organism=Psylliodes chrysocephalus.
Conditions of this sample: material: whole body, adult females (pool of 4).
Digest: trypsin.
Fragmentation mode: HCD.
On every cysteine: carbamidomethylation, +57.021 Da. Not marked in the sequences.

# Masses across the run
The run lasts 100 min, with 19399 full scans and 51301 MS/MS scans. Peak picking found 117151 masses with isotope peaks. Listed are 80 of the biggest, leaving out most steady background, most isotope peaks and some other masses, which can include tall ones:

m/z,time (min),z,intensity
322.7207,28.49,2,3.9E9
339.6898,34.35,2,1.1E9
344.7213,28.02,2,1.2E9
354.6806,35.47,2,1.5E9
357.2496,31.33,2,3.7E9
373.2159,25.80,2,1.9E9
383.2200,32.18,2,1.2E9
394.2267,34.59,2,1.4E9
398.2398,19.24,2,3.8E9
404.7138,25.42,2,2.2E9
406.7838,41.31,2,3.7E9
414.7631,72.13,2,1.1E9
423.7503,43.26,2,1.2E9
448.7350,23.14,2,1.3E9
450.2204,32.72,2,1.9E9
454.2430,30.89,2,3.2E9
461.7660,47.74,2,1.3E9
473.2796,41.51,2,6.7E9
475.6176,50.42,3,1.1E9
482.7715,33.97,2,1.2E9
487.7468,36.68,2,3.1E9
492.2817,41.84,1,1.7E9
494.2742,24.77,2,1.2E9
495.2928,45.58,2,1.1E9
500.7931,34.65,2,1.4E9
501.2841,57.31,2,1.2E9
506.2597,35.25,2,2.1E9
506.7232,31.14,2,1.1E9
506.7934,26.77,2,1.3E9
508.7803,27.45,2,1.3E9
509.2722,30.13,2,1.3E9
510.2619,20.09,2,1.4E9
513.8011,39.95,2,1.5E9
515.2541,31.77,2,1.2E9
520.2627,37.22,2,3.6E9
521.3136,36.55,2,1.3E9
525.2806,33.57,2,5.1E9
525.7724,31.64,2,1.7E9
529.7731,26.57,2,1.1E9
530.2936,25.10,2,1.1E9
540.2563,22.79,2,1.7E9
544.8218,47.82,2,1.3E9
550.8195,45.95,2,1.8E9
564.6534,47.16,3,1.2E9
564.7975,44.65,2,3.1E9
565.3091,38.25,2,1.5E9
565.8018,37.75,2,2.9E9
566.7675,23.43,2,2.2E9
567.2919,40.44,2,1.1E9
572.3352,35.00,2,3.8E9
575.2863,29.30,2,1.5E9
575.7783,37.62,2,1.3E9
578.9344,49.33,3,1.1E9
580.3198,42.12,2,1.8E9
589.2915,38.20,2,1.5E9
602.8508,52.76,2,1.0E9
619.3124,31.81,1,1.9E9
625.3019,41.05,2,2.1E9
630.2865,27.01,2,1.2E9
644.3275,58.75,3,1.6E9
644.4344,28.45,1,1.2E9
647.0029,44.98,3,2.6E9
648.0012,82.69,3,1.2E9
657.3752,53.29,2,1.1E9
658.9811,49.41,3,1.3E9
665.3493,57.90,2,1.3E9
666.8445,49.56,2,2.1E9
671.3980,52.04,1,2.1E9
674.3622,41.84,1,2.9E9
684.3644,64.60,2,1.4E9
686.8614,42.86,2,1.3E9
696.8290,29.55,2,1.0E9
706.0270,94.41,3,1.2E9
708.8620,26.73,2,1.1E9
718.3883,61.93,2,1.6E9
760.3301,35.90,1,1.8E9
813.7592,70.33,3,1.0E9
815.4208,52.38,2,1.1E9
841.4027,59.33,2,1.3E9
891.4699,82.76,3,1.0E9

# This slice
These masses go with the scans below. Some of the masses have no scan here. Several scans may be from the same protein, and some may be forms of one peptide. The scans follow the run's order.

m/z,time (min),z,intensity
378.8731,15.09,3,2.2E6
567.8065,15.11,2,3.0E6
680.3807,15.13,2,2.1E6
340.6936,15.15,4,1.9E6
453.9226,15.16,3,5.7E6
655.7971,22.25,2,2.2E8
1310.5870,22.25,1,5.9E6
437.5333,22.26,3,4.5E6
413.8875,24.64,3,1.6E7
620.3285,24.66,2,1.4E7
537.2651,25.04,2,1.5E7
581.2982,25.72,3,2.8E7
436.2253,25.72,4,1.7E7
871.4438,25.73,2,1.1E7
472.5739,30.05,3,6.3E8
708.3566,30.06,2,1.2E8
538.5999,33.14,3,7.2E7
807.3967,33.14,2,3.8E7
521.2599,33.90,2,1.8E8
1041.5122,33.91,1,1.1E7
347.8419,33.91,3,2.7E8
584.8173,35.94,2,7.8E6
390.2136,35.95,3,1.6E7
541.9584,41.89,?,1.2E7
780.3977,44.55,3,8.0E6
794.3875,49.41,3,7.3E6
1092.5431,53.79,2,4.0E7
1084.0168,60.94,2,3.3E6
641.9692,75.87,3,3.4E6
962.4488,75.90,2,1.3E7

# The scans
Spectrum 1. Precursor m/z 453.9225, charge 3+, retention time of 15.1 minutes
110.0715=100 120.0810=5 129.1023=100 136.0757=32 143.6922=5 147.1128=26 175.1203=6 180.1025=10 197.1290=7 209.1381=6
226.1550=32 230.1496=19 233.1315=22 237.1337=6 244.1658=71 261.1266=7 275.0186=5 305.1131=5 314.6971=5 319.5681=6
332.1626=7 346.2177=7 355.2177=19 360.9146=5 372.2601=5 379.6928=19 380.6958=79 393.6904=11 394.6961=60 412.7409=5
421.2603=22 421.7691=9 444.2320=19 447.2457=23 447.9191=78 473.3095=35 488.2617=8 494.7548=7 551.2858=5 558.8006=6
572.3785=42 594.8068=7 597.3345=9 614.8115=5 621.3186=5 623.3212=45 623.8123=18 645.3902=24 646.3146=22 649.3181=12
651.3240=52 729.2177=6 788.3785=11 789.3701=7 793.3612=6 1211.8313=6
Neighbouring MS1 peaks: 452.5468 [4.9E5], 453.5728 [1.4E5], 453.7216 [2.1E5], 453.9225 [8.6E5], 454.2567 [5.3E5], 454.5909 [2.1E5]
Fragment matches: 147.11 y1 +K; 244.17 y2 +P; 372.26 y3 +K; 473.31 y4 +T; 572.38 y5 +V; 355.22 y6++ +H; 488.26 b4; 651.32 b5 +Y; 788.38 b6 +H; 394.70 b6++; 444.23 b7++ +V; 494.75 b8++ +T; 558.80 b9++ +K; 129.10 y1-H2O; 226.16 y2-H2O; 346.22 y6-H2O++; 447.92 prec-H2O+++; 209.14 internal HV-CO; 230.15 internal TK; 237.13 internal HV; 332.16 internal PAY; 110.07 immonium H; 136.08 immonium Y
Rank 1: YRPAYHVTKPK, 0.99
Protein: Myofilin (PSYICH_LOCUS15409, A0A9P0D7X3)

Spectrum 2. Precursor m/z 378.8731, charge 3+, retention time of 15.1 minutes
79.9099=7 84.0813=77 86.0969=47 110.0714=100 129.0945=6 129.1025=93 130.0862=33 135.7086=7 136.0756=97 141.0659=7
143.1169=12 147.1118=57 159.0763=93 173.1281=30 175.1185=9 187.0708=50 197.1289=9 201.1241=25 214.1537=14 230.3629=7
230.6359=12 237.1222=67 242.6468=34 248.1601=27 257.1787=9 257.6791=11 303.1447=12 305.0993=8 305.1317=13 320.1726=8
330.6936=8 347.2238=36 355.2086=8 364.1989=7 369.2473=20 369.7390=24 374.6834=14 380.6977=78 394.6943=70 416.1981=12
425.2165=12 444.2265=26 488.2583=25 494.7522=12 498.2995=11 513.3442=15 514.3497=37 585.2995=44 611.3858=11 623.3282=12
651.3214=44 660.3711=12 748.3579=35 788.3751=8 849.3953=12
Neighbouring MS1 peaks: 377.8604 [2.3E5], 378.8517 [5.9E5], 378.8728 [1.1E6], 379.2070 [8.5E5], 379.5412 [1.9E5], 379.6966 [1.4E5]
Relative to scan 1, the neutral mass is about 225.15 Da lighter. The peaks in common include scan 1's b4, b5, b6, b6++, b7++, b8++ and y1. Moved by the same mass, divided by the ion's charge: that scan's y4 to 248.16 (y2 here), y5 to 347.22 (y3 here), y6++ to 242.65 (y4++ here).
Fragment matches: 147.11 y1 +K; 248.16 y2 +T; 347.22 y3 +V; 242.65 y4++ +H; 320.17 b2 +YR; 488.26 b4 +PA; 651.32 b5 +Y; 788.38 b6 +H; 394.69 b6++; 444.23 b7++ +V; 494.75 b8++ +T; 129.10 y1-H2O; 130.09 y1-NH3; 303.14 b2-NH3; 623.33 a5; 84.08 immonium K-NH3; 110.07 immonium H; 136.08 immonium Y
Rank 1: YRPAYHVTK, 0.99
Protein: Myofilin (PSYICH_LOCUS15409, A0A9P0D7X3)

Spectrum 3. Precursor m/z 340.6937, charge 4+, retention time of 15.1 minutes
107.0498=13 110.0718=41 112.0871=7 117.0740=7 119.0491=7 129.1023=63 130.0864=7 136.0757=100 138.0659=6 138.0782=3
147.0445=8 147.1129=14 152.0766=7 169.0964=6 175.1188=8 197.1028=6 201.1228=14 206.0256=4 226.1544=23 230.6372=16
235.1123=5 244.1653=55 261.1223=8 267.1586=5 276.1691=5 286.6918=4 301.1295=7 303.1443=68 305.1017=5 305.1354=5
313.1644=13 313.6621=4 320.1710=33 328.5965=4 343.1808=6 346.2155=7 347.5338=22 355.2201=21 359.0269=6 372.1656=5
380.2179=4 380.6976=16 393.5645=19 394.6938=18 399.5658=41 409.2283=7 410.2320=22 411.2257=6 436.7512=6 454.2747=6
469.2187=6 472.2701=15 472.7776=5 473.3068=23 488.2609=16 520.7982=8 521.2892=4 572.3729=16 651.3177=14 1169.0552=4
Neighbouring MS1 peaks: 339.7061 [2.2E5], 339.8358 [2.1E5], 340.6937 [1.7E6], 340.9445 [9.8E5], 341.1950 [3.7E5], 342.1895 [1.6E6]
The same neutral mass as scan 1, in a different charge state and at about the same time. Recurring here: scan 1's b4, b5, b6++, y1, y2, y4, y5 and y6++.
Fragment matches: 147.11 y1 +K; 244.17 y2 +P; 473.31 y4 +TK; 572.37 y5 +V; 286.69 y5++; 355.22 y6++ +H; 436.75 y7++ +Y; 472.27 y8++ +A; 520.80 y9++ +P; 347.53 y9+++; 399.57 y10+++ +R; 320.17 b2 +YR; 488.26 b4 +PA; 651.32 b5 +Y; 394.69 b6++ +H; 129.10 y1-H2O; 130.09 y1-NH3; 226.15 y2-H2O; 346.22 y6-H2O++; 303.14 b2-NH3; 152.08 b2-NH3++; 169.10 internal PA; 201.12 internal VT; 301.13 internal YH; 372.17 internal AYH; 469.22 internal PAYH; 110.07 immonium H; 112.09 immonium R-NH3; 136.08 immonium Y
Rank 1: YRPAYHVTKPK, 0.99
Protein: Myofilin (PSYICH_LOCUS15409, A0A9P0D7X3)

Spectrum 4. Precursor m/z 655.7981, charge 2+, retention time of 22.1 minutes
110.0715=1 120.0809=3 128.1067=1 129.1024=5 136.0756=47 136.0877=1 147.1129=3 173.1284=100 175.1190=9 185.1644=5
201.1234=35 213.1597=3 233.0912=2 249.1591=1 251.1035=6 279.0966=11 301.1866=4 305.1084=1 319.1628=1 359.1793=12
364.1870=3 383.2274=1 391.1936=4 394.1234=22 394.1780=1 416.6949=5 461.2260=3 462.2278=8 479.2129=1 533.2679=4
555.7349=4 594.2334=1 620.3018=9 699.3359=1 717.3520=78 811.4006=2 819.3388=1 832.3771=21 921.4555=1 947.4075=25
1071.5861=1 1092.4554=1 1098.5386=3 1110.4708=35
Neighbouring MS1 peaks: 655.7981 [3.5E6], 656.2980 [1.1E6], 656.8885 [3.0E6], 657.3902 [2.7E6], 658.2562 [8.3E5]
Fragment matches: 175.12 y1 +R; 391.19 y3 +SE; 462.23 y4 +A; 533.27 y5 +A; 620.30 y6 +S; 717.35 y7 +P; 359.18 y7++; 832.38 y8 +D; 416.69 y8++; 947.41 y9 +D; 1110.47 y10 +Y; 555.73 y10++; 201.12 b2 +SI; 364.19 b3 +Y; 479.21 b4 +D; 699.34 y7-H2O; 1092.46 y10-H2O; 173.13 a2; 251.10 internal YD-CO; 279.10 internal YD; 394.12 internal YDD; 136.08 immonium Y
Rank 1: SIYDDPSAASER, 0.99
Protein: Myofilin (PSYICH_LOCUS15409, A0A9P0D7X3)

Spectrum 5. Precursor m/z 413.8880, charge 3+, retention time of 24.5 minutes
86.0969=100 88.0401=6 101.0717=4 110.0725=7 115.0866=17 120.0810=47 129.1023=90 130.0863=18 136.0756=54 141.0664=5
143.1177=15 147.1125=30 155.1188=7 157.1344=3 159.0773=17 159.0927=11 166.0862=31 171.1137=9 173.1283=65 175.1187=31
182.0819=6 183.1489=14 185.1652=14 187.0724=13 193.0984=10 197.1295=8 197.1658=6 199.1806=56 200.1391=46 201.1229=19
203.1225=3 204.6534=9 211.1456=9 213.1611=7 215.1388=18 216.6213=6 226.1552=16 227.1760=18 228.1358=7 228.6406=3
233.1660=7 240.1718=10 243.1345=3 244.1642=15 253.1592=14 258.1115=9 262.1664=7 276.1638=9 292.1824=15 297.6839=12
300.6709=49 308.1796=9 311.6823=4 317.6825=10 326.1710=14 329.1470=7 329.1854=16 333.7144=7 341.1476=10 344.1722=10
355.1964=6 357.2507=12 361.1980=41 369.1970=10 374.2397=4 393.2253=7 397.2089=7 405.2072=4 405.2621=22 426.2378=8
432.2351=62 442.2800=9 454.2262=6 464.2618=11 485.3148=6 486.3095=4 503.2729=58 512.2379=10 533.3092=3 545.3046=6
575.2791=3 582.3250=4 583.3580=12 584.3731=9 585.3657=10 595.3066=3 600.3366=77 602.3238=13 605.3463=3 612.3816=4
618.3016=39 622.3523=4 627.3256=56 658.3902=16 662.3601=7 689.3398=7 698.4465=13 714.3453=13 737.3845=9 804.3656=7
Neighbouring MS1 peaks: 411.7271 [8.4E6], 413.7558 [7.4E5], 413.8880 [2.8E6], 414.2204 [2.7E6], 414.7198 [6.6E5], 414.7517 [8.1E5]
Fragment matches: 175.12 y1 +R; 361.20 y2 +W; 432.24 y3 +A; 216.62 y3++; 503.27 y4 +A; 618.30 y5 +D; 689.34 y6 +A; 804.37 y7 +D; 226.16 b2 +PK; 276.16 b5++ +PLD; 622.35 b6 +A; 311.68 b6++; 737.38 b7 +D; 369.20 b7++; 344.17 y2-NH3; 533.31 b5-H2O; 326.17 internal PLD; 329.15 internal ADAA; 397.21 internal PLDA; 512.24 internal PLDAD; 86.10 immonium L/I; 88.04 immonium D; 159.09 immonium W
Rank 1: PKPLDADAAWR, 0.99
Protein: Myofilin (PSYICH_LOCUS15409, A0A9P0D7X3)

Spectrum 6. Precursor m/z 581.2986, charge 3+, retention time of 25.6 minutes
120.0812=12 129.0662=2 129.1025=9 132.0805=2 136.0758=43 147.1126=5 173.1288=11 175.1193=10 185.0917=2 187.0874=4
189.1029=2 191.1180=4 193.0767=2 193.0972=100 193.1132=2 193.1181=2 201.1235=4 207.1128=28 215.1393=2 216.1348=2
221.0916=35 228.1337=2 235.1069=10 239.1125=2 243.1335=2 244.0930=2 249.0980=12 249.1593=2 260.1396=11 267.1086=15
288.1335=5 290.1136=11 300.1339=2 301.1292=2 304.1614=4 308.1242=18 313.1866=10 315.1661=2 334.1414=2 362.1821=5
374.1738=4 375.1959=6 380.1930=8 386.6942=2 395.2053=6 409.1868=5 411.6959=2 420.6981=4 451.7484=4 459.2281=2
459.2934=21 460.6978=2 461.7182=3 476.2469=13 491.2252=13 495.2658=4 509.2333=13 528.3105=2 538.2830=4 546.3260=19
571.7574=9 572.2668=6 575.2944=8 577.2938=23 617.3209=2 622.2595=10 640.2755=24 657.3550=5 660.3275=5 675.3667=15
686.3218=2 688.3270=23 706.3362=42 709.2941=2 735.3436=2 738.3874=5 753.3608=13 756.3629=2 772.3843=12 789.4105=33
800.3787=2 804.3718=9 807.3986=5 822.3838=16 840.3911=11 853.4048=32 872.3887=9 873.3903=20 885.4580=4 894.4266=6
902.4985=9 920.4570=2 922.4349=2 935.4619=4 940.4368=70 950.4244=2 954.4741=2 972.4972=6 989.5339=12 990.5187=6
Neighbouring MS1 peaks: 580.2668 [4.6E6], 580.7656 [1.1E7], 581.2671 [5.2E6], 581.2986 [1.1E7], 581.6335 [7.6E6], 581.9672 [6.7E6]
Fragment matches: 147.11 y1 +K; 459.29 y4 +PSK; 546.33 y5 +S; 675.37 y6 +E; 789.41 y7 +N; 395.21 y7++; 902.50 y8 +L; 451.75 y8++; 989.53 y9 +S; 495.27 y9++; 617.32 y11++ +MI; 738.39 y13++ +LE; 538.28 y14+++ +H; 267.11 b2 +EH; 380.19 b3 +L; 509.23 b4 +E; 640.28 b5 +M; 753.36 b6 +I; 840.39 b7 +S; 420.70 b7++; 129.10 y1-H2O; 528.31 y5-H2O; 657.36 y6-H2O; 772.38 y7-NH3; 386.69 y7-NH3++; 885.46 y8-NH3; 972.50 y9-NH3; 249.10 b2-H2O; 362.18 b3-H2O; 491.23 b4-H2O; 622.26 b5-H2O; 735.34 b6-H2O; 822.38 b7-H2O; 411.70 b7-H2O++; 935.46 b8-H2O; 239.11 a2; 575.29 prec-H2O+++; 313.19 internal PSK; 315.17 internal SLN; 374.17 internal LEM
Rank 1: EHLEMISLNESPSKK, 0.99
Protein: Myofilin (PSYICH_LOCUS15409, A0A9P0D7X3)

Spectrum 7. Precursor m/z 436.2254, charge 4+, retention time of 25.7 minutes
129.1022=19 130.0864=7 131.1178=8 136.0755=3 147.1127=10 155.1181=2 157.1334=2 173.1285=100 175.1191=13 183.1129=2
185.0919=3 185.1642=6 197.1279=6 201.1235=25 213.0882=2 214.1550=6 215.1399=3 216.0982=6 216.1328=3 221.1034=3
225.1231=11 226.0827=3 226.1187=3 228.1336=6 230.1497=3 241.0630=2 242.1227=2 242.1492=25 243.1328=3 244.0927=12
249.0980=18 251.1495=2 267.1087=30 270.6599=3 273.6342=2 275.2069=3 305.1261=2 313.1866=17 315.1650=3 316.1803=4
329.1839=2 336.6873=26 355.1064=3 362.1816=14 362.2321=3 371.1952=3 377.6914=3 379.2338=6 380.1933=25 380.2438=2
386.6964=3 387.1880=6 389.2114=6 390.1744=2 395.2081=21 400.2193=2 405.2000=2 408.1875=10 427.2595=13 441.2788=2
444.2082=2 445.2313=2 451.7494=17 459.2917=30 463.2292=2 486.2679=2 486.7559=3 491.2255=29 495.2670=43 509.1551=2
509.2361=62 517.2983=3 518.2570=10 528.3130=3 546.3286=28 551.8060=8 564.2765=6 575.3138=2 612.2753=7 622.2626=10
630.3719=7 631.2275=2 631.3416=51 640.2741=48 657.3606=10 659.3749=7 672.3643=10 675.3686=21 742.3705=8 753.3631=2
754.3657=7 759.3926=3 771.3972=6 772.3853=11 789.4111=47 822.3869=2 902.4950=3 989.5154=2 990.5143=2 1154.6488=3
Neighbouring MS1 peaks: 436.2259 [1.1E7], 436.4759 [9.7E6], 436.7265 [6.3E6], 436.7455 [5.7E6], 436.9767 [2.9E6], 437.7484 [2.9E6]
The same neutral mass as scan 6, in a different charge state and at about the same time. The peaks in common include scan 6's y5, y6, y7, y7++, y8, y8++, y9 and y9++.
Fragment matches: 147.11 y1 +K; 275.21 y2 +K; 459.29 y4 +PS; 230.15 y4++; 546.33 y5 +S; 675.37 y6 +E; 789.41 y7 +N; 395.21 y7++; 902.50 y8 +L; 451.75 y8++; 989.52 y9 +S; 495.27 y9++; 551.81 y10++ +I; 267.11 b2 +EH; 380.19 b3 +L; 509.24 b4 +E; 640.27 b5 +M; 753.36 b6 +I; 129.10 y1-H2O; 130.09 y1-NH3; 441.28 y4-H2O; 528.31 y5-H2O; 657.36 y6-H2O; 329.18 y6-H2O++; 771.40 y7-H2O; 772.39 y7-NH3; 386.70 y7-NH3++; 486.76 y9-NH3++; 249.10 b2-H2O; 362.18 b3-H2O; 491.23 b4-H2O; 622.26 b5-H2O; 822.39 b7-H2O; 173.13 internal IS-CO; 183.11 internal IS-H2O; 185.09 internal SP; 201.12 internal IS; 215.14 internal LE-CO; 216.10 internal NE-CO; 216.13 internal SK; 225.12 internal LE-H2O; 226.08 internal NE-H2O; 228.13 internal LN; 243.13 internal LE; 244.09 internal NE; 251.15 internal HL; 313.19 internal PSK; 315.17 internal SLN; 400.22 internal SPSK; 444.21 internal SLNE
Rank 1: EHLEMISLNESPSKK, 0.99
Protein: Myofilin (PSYICH_LOCUS15409, A0A9P0D7X3)

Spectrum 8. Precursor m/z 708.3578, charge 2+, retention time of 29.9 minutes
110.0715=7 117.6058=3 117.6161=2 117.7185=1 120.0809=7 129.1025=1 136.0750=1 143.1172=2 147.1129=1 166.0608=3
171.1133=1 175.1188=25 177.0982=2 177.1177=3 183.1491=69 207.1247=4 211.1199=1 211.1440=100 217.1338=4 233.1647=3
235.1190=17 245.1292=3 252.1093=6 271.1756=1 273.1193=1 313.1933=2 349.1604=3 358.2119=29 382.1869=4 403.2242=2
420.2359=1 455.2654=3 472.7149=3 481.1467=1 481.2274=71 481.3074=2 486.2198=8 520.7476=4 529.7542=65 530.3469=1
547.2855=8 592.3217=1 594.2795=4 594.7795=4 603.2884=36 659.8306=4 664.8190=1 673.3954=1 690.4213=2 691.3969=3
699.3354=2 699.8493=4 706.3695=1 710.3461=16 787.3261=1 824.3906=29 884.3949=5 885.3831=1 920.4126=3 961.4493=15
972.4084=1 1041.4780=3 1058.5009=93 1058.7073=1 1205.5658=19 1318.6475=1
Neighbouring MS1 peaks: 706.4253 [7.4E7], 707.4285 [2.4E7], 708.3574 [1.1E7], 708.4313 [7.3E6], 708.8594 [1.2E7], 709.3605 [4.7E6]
Fragment matches: 175.12 y1 +R; 547.29 y5; 710.35 y6 +Y; 824.39 y7 +N; 961.45 y8 +H; 481.23 y8++; 1058.50 y9 +P; 529.75 y9++; 1205.57 y10 +F; 603.29 y10++; 1318.65 y11 +I; 659.83 y11++; 211.14 b2 +PI; 358.21 b3 +F; 455.27 b4 +P; 592.32 b5 +H; 706.37 b6 +N; 273.12 y2-NH3; 472.71 y8-NH3++; 1041.48 y9-NH3; 520.75 y9-H2O++; 594.28 y10-H2O++; 594.78 y10-NH3++; 183.15 a2; 699.85 prec-NH3++; 207.12 internal PH-CO; 217.13 internal FP-CO; 235.12 internal PH; 245.13 internal FP; 252.11 internal HN; 349.16 internal PHN; 382.19 internal FPH; 110.07 immonium H; 120.08 immonium F; 136.08 immonium Y
Rank 1: PIFPHNYGSLDR, 0.99
Protein: Myofilin (PSYICH_LOCUS15409, A0A9P0D7X3)

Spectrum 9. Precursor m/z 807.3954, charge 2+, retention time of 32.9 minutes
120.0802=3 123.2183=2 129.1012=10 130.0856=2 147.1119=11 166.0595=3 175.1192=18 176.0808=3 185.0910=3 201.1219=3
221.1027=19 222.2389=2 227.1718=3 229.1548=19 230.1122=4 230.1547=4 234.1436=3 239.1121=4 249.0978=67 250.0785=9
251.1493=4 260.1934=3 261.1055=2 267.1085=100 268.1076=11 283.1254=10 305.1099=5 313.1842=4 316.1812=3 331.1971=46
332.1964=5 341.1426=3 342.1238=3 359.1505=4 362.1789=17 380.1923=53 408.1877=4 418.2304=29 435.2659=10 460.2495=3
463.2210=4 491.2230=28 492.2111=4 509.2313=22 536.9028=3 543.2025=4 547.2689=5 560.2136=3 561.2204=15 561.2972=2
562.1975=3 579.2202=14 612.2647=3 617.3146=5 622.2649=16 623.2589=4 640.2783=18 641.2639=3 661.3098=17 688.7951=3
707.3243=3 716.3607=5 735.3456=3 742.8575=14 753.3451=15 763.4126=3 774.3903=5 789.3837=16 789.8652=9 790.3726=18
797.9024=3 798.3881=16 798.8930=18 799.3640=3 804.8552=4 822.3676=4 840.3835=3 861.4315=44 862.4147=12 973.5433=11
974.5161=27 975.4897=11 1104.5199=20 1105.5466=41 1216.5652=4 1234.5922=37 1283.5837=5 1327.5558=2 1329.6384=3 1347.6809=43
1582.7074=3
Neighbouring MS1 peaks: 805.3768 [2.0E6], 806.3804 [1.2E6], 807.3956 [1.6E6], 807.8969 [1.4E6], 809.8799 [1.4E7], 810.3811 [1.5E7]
Against scan 7, the neutral mass is about 128.10 Da lighter. Shared peaks include that scan's b2, b3, b4, b5, b6 and y1. Shifted by that mass: scan 7's y4 to 331.20 (y3 here), y5 to 418.23 (y4 here), y6 to 547.27 (y5 here), y7 to 661.31 (y6 here), y8 to 774.39 (y7 here).
Fragment matches: 147.11 y1 +K; 234.14 y2 +S; 331.20 y3 +P; 418.23 y4 +S; 547.27 y5 +E; 661.31 y6 +N; 774.39 y7 +L; 861.43 y8 +S; 974.52 y9 +I; 1105.55 y10 +M; 1234.59 y11 +E; 1347.68 y12 +L; 742.86 y13++ +H; 267.11 b2 +EH; 380.19 b3 +L; 509.23 b4 +E; 640.28 b5 +M; 753.35 b6 +I; 840.38 b7 +S; 1283.58 b11; 129.10 y1-H2O; 130.09 y1-NH3; 313.18 y3-H2O; 1216.57 y11-H2O; 1329.64 y12-H2O; 249.10 b2-H2O; 362.18 b3-H2O; 491.22 b4-H2O; 622.26 b5-H2O; 735.35 b6-H2O; 822.37 b7-H2O; 239.11 a2; 798.39 prec-H2O++; 798.89 prec-NH3++; 185.09 internal SP; 201.12 internal IS; 251.15 internal HL
Rank 1: EHLEMISLNESPSK, 0.99
Protein: Myofilin (PSYICH_LOCUS15409, A0A9P0D7X3)

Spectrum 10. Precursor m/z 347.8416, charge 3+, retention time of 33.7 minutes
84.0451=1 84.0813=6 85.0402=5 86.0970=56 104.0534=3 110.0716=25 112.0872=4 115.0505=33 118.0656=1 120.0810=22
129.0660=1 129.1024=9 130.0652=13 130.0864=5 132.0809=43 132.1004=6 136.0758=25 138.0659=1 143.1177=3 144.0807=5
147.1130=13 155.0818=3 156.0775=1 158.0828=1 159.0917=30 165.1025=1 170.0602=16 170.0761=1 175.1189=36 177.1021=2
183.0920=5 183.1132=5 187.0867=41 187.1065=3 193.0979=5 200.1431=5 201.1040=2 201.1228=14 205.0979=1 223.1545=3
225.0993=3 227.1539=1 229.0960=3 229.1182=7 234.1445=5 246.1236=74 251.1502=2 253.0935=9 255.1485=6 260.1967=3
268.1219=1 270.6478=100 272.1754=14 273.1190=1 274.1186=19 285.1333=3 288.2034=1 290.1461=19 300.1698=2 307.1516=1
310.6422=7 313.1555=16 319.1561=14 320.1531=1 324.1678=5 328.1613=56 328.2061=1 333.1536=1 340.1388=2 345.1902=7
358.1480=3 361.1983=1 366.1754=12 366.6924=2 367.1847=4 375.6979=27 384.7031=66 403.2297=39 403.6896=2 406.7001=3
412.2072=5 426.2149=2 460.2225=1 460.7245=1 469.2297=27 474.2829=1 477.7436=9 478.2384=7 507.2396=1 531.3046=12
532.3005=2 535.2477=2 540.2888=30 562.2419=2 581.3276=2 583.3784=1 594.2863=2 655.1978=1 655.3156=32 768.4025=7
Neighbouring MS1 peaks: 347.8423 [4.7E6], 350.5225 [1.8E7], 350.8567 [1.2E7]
Fragment matches: 175.12 y1 +R; 290.15 y2 +D; 403.23 y3 +L; 540.29 y4 +H; 270.65 y4++; 655.32 y5 +D; 328.16 y5++; 768.40 y6 +L; 384.70 y6++; 477.74 y7++ +W; 274.12 b2 +SW; 273.12 y2-NH3; 319.16 y5-H2O++; 375.70 y6-H2O++; 469.23 y7-NH3++; 246.12 a2; 201.12 internal LD-CO; 223.15 internal HL-CO; 225.10 internal DH-CO; 229.12 internal LD; 251.15 internal HL; 253.09 internal DH; 272.18 internal WL-CO; 300.17 internal WL; 366.18 internal LDH; 86.10 immonium L/I; 110.07 immonium H; 112.09 immonium R-NH3; 159.09 immonium W
Rank 1: SWLDHLDR, 0.99
Protein: Myofilin (PSYICH_LOCUS15409, A0A9P0D7X3)

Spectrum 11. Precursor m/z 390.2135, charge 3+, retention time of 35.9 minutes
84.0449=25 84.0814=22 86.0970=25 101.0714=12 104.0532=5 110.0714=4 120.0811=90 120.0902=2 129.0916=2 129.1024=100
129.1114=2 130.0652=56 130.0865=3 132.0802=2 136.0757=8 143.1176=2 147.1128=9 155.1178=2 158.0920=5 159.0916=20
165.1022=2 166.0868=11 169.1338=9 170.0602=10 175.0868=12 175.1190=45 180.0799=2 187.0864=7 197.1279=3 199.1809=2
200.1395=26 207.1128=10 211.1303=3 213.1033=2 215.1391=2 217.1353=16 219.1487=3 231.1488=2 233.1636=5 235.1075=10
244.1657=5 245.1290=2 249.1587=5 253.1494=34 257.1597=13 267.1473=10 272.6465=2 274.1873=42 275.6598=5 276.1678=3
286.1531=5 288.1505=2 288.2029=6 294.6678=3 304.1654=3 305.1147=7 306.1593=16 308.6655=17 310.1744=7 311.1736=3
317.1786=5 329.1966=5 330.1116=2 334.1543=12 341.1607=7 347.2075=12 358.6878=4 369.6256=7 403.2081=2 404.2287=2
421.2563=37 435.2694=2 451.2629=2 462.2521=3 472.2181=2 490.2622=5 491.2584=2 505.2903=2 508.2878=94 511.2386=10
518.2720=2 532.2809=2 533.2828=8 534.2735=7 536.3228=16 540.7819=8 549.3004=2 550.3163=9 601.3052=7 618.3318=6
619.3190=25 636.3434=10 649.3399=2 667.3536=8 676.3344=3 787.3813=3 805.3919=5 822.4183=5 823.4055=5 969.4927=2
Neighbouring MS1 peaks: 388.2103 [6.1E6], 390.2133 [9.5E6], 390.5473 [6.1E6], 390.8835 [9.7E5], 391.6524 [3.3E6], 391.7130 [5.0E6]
Fragment matches: 175.12 y1 +R; 274.19 y2 +V; 421.26 y3 +F; 211.13 y3++; 508.29 y4 +S; 636.34 y5 +Q; 822.42 y6 +W; 969.49 y7 +F; 549.30 y8++ +K; 200.14 b2 +AK; 347.21 b3 +F; 533.28 b4 +W; 267.15 b4++; 158.09 y1-NH3; 257.16 y2-NH3; 404.23 y3-NH3; 491.26 y4-NH3; 618.33 y5-H2O; 619.32 y5-NH3; 805.39 y6-NH3; 540.78 y8-NH3++; 329.20 b3-H2O; 165.10 b3-H2O++; 505.29 a4; 207.11 internal SF-CO; 235.11 internal SF; 306.16 internal FW-CO; 334.15 internal FW; 462.25 internal KFW; 84.04 immonium Q-NH3; 84.08 immonium K-NH3; 101.07 immonium Q; 120.08 immonium F; 159.09 immonium W
Rank 1: AKFWQSFVR, 0.99
Protein: Myofilin (PSYICH_LOCUS15409, A0A9P0D7X3)

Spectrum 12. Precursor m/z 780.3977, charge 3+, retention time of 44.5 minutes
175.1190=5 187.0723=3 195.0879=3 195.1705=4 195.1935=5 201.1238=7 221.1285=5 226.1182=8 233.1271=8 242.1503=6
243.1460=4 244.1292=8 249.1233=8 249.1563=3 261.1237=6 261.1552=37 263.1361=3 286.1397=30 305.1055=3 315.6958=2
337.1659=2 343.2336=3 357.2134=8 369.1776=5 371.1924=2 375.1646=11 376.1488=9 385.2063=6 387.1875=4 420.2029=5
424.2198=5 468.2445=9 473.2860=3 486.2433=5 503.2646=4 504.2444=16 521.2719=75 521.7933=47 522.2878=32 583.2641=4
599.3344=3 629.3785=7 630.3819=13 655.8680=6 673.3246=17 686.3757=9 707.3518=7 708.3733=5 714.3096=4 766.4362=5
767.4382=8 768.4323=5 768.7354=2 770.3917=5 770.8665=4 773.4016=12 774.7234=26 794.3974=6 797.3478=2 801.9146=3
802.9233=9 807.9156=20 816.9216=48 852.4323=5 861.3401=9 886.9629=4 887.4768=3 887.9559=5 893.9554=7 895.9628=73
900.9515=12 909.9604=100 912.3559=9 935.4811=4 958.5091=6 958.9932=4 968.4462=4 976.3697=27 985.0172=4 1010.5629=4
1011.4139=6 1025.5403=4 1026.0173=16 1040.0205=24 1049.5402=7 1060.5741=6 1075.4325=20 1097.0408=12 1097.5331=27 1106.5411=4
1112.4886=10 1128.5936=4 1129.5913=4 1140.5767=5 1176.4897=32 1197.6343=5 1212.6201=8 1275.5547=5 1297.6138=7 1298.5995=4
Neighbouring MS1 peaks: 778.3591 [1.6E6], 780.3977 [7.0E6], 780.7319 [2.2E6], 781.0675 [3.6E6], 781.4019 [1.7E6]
Fragment matches: 261.16 y2 +NK; 424.22 y3 +Y; 521.27 y4 +P; 707.35 y5 +W; 968.45 y8 +SSS; 1297.61 y11 +ISE; 630.38 b5; 315.70 b5++; 521.79 b9++; 686.38 b12++ +ISE; 773.40 b14++ +SS; 816.92 b15++ +S; 909.96 b16++ +W; 1040.02 b18++ +PY; 1097.04 b19++ +N; 243.15 y2-H2O; 244.13 y2-NH3; 503.26 y4-H2O; 504.24 y4-NH3; 807.92 b15-H2O++; 900.95 b16-H2O++; 774.72 prec-NH3+++; 201.12 internal IS; 233.13 internal PY-CO; 261.12 internal PY; 375.16 internal PYN; 1097.53 b19++ M+1
Rank 1: RGIFRPISDISESSSWPYNK, 0.90
Protein: Myofilin (PSYICH_LOCUS15409, A0A9P0D7X3)

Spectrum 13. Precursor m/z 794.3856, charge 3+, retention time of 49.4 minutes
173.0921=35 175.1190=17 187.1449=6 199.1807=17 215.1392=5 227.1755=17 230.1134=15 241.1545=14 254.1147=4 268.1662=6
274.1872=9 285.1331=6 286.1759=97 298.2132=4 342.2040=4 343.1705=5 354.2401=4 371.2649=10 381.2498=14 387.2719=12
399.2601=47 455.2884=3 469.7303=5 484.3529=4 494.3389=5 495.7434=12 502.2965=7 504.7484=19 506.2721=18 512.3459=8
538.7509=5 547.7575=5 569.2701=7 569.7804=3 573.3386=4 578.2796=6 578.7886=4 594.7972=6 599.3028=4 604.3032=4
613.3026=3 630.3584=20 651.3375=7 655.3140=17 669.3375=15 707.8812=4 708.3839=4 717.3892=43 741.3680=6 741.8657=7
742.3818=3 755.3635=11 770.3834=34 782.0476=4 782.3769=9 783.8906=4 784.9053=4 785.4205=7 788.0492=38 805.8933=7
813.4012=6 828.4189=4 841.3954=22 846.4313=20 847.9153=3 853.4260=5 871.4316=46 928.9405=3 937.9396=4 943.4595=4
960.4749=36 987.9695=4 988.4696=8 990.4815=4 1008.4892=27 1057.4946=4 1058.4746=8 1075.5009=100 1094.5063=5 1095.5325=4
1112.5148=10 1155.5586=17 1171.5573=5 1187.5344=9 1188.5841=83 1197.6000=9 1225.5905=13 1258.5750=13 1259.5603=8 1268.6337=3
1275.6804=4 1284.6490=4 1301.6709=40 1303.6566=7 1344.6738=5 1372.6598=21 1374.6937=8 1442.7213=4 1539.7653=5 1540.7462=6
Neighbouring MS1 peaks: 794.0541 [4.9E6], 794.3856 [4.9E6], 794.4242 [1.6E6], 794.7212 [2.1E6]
Fragment matches: 175.12 y1 +R; 506.27 y4 +PFS; 669.34 y5 +Y; 770.38 y6 +T; 871.43 y7 +T; 1008.49 y8 +H; 504.75 y8++; 1155.56 y9 +F; 578.28 y9++; 1268.63 y10 +I; 1442.72 y12 +SS; 1539.77 y13 +P; 343.17 b3 +GRE; 655.31 b6 +PSQ; 841.40 b7 +W; 469.73 b8++ +P; 1112.51 b10 +SS; 1225.59 b11 +I; 613.30 b11++; 1372.66 b12 +F; 755.36 b13++ +H; 805.89 b14++ +T; 937.94 b16++ +TY; 853.43 y7-H2O; 990.48 y8-H2O; 495.74 y8-H2O++; 569.27 y9-H2O++; 569.78 y9-NH3++; 1075.50 y18-NH3++; 1094.51 b10-H2O; 547.76 b10-H2O++; 604.30 b11-H2O++; 847.92 b15-NH3++; 928.94 b16-H2O++; 813.40 a7; 1197.60 a11; 1344.67 a12; 788.05 prec-H2O+++
Rank 1: GREPSQWPSSIFHTTYPFSR as its M+1 isotope, 0.99
Protein: Myofilin (PSYICH_LOCUS15409, A0A9P0D7X3)

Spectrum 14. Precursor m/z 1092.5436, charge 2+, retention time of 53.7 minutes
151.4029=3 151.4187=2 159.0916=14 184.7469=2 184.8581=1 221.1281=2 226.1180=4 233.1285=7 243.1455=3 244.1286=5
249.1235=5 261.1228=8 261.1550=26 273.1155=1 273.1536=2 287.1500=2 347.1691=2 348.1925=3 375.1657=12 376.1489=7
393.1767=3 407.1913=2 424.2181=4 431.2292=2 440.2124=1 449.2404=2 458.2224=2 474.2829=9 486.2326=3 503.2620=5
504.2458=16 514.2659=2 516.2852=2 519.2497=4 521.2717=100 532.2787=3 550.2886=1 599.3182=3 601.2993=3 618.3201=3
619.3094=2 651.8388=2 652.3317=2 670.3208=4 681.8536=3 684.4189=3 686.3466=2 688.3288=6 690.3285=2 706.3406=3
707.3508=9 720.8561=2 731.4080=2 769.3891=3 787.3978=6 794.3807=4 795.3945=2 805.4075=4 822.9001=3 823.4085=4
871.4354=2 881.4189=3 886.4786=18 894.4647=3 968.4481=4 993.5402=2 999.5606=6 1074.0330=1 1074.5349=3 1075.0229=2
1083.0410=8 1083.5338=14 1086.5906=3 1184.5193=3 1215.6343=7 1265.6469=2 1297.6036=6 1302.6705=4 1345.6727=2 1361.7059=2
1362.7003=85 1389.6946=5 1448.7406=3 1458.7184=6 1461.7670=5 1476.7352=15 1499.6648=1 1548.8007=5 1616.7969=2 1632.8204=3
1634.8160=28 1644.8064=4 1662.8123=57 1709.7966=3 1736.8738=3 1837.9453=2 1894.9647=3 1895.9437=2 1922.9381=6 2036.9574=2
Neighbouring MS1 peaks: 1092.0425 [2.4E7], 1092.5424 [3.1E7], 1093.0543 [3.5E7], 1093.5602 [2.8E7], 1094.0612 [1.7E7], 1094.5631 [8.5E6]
Fragment matches: 261.16 y2 +NK; 424.22 y3 +Y; 521.27 y4 +P; 707.35 y5 +W; 794.38 y6 +S; 881.42 y7 +S; 968.45 y8 +S; 1184.52 y10 +SE; 1297.60 y11 +I; 1499.66 y13 +SD; 1709.80 y15 +PI; 474.28 b4; 684.42 b6 +PI; 886.48 b8 +SD; 999.56 b9 +I; 1086.59 b10 +S; 1215.63 b11 +E; 1302.67 b12 +S; 651.84 b12++; 1389.69 b13 +S; 1476.74 b14 +S; 1662.81 b15 +W; 1922.94 b17 +PY; 2036.96 b18 +N; 243.15 y2-H2O; 244.13 y2-NH3; 407.19 y3-NH3; 503.26 y4-H2O; 504.25 y4-NH3; 690.33 y5-NH3; 599.32 b11-H2O++; 686.35 b13-H2O++; 1458.72 b14-H2O; 1644.81 b15-H2O; 822.90 b15-H2O++; 871.44 b16-H2O++; 1361.71 a13; 1448.74 a14; 1634.82 a15; 1083.04 prec-H2O++; 1083.53 prec-NH3++; 233.13 internal PY-CO; 261.12 internal PY; 375.17 internal PYN; 159.09 immonium W; 823.41 b15-H2O++ M+1; 1362.70 a13 M+1
Rank 1: GIFRPISDISESSSWPYNK as its M+1 isotope, 0.99
Protein: Myofilin (PSYICH_LOCUS15409, A0A9P0D7X3)

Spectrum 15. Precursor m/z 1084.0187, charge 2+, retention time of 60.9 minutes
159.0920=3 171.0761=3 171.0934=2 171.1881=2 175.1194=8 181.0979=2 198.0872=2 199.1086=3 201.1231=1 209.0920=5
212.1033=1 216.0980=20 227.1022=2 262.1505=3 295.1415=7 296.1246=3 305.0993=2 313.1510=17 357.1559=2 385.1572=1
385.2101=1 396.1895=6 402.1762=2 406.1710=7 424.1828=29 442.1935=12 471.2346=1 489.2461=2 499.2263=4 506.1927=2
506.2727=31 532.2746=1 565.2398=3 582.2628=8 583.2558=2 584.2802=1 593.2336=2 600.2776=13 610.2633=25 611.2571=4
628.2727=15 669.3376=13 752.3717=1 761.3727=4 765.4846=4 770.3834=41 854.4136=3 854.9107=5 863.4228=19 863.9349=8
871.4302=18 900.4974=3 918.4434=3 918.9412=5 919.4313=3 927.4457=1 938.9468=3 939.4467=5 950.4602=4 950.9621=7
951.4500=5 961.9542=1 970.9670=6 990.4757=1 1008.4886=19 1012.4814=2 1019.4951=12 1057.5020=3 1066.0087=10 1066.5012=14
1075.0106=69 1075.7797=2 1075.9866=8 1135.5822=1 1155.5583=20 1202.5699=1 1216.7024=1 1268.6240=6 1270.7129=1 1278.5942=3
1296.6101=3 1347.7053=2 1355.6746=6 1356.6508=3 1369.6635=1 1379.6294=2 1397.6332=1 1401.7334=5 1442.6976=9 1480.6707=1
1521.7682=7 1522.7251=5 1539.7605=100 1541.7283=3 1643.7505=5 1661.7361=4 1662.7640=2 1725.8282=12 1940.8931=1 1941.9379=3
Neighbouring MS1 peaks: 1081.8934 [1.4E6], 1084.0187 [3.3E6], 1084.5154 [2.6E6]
Fragment matches: 175.12 y1 +R; 262.15 y2 +S; 506.27 y4 +PF; 669.34 y5 +Y; 770.38 y6 +T; 871.43 y7 +T; 1008.49 y8 +H; 1155.56 y9 +F; 1355.67 y11 +SI; 1442.70 y12 +S; 1539.76 y13 +P; 1725.83 y14 +W; 863.42 y14++; 927.45 y15++ +Q; 970.97 y16++ +S; 1019.50 y17++ +P; 227.10 b2 +EP; 442.19 b4 +SQ; 628.27 b5 +W; 1012.48 b9; 1296.61 b11 +FH; 1397.63 b12 +T; 489.25 y4-NH3; 752.37 y6-H2O; 854.41 y7-NH3; 990.48 y8-H2O; 1522.73 y13-NH3; 761.37 y13-H2O++; 854.91 y14-NH3++; 918.44 y15-H2O++; 918.94 y15-NH3++; 961.95 y16-H2O++; 209.09 b2-H2O; 296.12 b3-H2O; 424.18 b4-H2O; 610.26 b5-H2O; 1278.59 b11-H2O; 1379.63 b12-H2O; 1480.67 b13-H2O; 1643.75 b14-H2O; 199.11 a2; 600.28 a5; 1075.01 prec-H2O++; 198.09 internal SQ-H2O; 201.12 internal SI; 216.10 internal SQ; 295.14 internal PSQ-H2O; 313.15 internal PSQ; 385.21 internal PSSI; 402.18 internal SQW; 499.23 internal PSQW; 532.27 internal PSSIF; 159.09 immonium W
Rank 1: EPSQWPSSIFHTTYPFSR, 0.99
Protein: Myofilin (PSYICH_LOCUS15409, A0A9P0D7X3)

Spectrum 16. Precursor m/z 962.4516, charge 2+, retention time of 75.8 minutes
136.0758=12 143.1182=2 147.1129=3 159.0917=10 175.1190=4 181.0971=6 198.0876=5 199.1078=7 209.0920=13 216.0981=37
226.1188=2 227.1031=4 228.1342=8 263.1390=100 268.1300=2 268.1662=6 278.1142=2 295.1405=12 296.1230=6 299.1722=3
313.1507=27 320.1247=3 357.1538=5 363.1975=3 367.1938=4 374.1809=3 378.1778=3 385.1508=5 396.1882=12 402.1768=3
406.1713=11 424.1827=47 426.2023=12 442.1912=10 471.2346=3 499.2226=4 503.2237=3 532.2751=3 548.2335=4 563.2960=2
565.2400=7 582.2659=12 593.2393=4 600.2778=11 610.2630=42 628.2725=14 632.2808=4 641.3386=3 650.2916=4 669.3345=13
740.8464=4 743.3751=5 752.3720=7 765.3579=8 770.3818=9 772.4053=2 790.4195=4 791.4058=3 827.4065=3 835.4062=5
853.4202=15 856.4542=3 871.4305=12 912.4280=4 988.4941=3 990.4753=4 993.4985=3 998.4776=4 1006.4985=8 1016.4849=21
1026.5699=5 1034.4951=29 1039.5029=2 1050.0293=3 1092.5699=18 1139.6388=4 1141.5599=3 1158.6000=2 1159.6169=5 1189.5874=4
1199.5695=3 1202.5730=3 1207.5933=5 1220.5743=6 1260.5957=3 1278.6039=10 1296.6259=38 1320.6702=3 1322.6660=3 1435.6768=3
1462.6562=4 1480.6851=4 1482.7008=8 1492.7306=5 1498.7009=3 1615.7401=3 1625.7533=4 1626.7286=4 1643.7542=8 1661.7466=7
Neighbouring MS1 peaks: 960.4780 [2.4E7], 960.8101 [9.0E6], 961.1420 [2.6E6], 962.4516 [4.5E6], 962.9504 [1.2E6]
Relative to scan 15, this peptide measures about 243.13 Da lighter. Recurring here: that scan's b2, b4 and b5. Moved by the same mass: that scan's y4 to 263.14 (y2 here), y5 to 426.20 (y3 here), y8 to 765.36 (y6 here), y9 to 912.43 (y7 here), y12 to 1199.57 (y10 here).
Fragment matches: 263.14 y2 +PF; 426.20 y3 +Y; 765.36 y6 +HTT; 912.43 y7 +F; 1199.57 y10 +SSI; 1482.70 y12 +WP; 227.10 b2 +EP; 442.19 b4 +SQ; 628.27 b5 +W; 1498.70 b13; 1661.75 b14 +Y; 209.09 b2-H2O; 296.12 b3-H2O; 424.18 b4-H2O; 610.26 b5-H2O; 1278.60 b11-H2O; 1480.69 b13-H2O; 740.85 b13-H2O++; 1643.75 b14-H2O; 199.11 a2; 600.28 a5; 198.09 internal SQ-H2O; 216.10 internal SQ; 295.14 internal PSQ-H2O; 313.15 internal PSQ; 402.18 internal SQW; 503.22 internal HTTY; 532.28 internal PSSIF; 669.33 internal PSSIFH; 136.08 immonium Y; 159.09 immonium W
Rank 1: EPSQWPSSIFHTTYPF, 0.99
Protein: Myofilin (PSYICH_LOCUS15409, A0A9P0D7X3)

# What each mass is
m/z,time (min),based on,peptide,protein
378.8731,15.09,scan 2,YRPAYHVTK,Myofilin (A0A9P0D7X3)
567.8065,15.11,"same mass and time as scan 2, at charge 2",YRPAYHVTK,Myofilin (A0A9P0D7X3)
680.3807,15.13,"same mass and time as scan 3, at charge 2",YRPAYHVTKPK,Myofilin (A0A9P0D7X3)
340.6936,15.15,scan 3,YRPAYHVTKPK,Myofilin (A0A9P0D7X3)
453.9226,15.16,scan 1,YRPAYHVTKPK,Myofilin (A0A9P0D7X3)
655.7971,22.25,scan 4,SIYDDPSAASER,Myofilin (A0A9P0D7X3)
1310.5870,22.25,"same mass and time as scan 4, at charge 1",SIYDDPSAASER,Myofilin (A0A9P0D7X3)
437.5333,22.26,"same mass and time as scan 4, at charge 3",SIYDDPSAASER,Myofilin (A0A9P0D7X3)
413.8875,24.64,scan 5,PKPLDADAAWR,Myofilin (A0A9P0D7X3)
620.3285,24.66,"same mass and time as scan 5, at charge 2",PKPLDADAAWR,Myofilin (A0A9P0D7X3)
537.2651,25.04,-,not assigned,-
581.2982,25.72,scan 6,EHLEMISLNESPSKK,Myofilin (A0A9P0D7X3)
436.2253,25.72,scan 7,EHLEMISLNESPSKK,Myofilin (A0A9P0D7X3)
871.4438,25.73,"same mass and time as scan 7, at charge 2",EHLEMISLNESPSKK,Myofilin (A0A9P0D7X3)
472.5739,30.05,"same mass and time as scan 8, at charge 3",PIFPHNYGSLDR,Myofilin (A0A9P0D7X3)
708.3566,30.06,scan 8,PIFPHNYGSLDR,Myofilin (A0A9P0D7X3)
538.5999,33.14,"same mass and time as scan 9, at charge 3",EHLEMISLNESPSK,Myofilin (A0A9P0D7X3)
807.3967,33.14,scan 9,EHLEMISLNESPSK,Myofilin (A0A9P0D7X3)
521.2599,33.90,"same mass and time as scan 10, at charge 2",SWLDHLDR,Myofilin (A0A9P0D7X3)
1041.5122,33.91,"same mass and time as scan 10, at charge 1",SWLDHLDR,Myofilin (A0A9P0D7X3)
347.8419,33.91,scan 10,SWLDHLDR,Myofilin (A0A9P0D7X3)
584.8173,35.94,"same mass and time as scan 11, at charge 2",AKFWQSFVR,Myofilin (A0A9P0D7X3)
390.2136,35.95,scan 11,AKFWQSFVR,Myofilin (A0A9P0D7X3)
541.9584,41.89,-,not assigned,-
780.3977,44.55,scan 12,RGIFRPISDISESSSWPYNK,Myofilin (A0A9P0D7X3)
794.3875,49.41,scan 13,GREPSQWPSSIFHTTYPFSR as its M+1 isotope,Myofilin (A0A9P0D7X3)
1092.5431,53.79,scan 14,GIFRPISDISESSSWPYNK as its M+1 isotope,Myofilin (A0A9P0D7X3)
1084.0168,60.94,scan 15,EPSQWPSSIFHTTYPFSR,Myofilin (A0A9P0D7X3)
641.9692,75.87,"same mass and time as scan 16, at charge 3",EPSQWPSSIFHTTYPF,Myofilin (A0A9P0D7X3)
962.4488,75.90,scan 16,EPSQWPSSIFHTTYPF,Myofilin (A0A9P0D7X3)

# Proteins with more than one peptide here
- Scans 1, 2, 3, 4, 5, 6, 7, 8, 9, 10, 11, 12, 13, 14, 15 and 16: 14 peptides of Myofilin (PSYICH_LOCUS15409, A0A9P0D7X3). These scans cover residues 5-28, 46-77, 99-130, 138-157 and 180-187 of its 313 residues.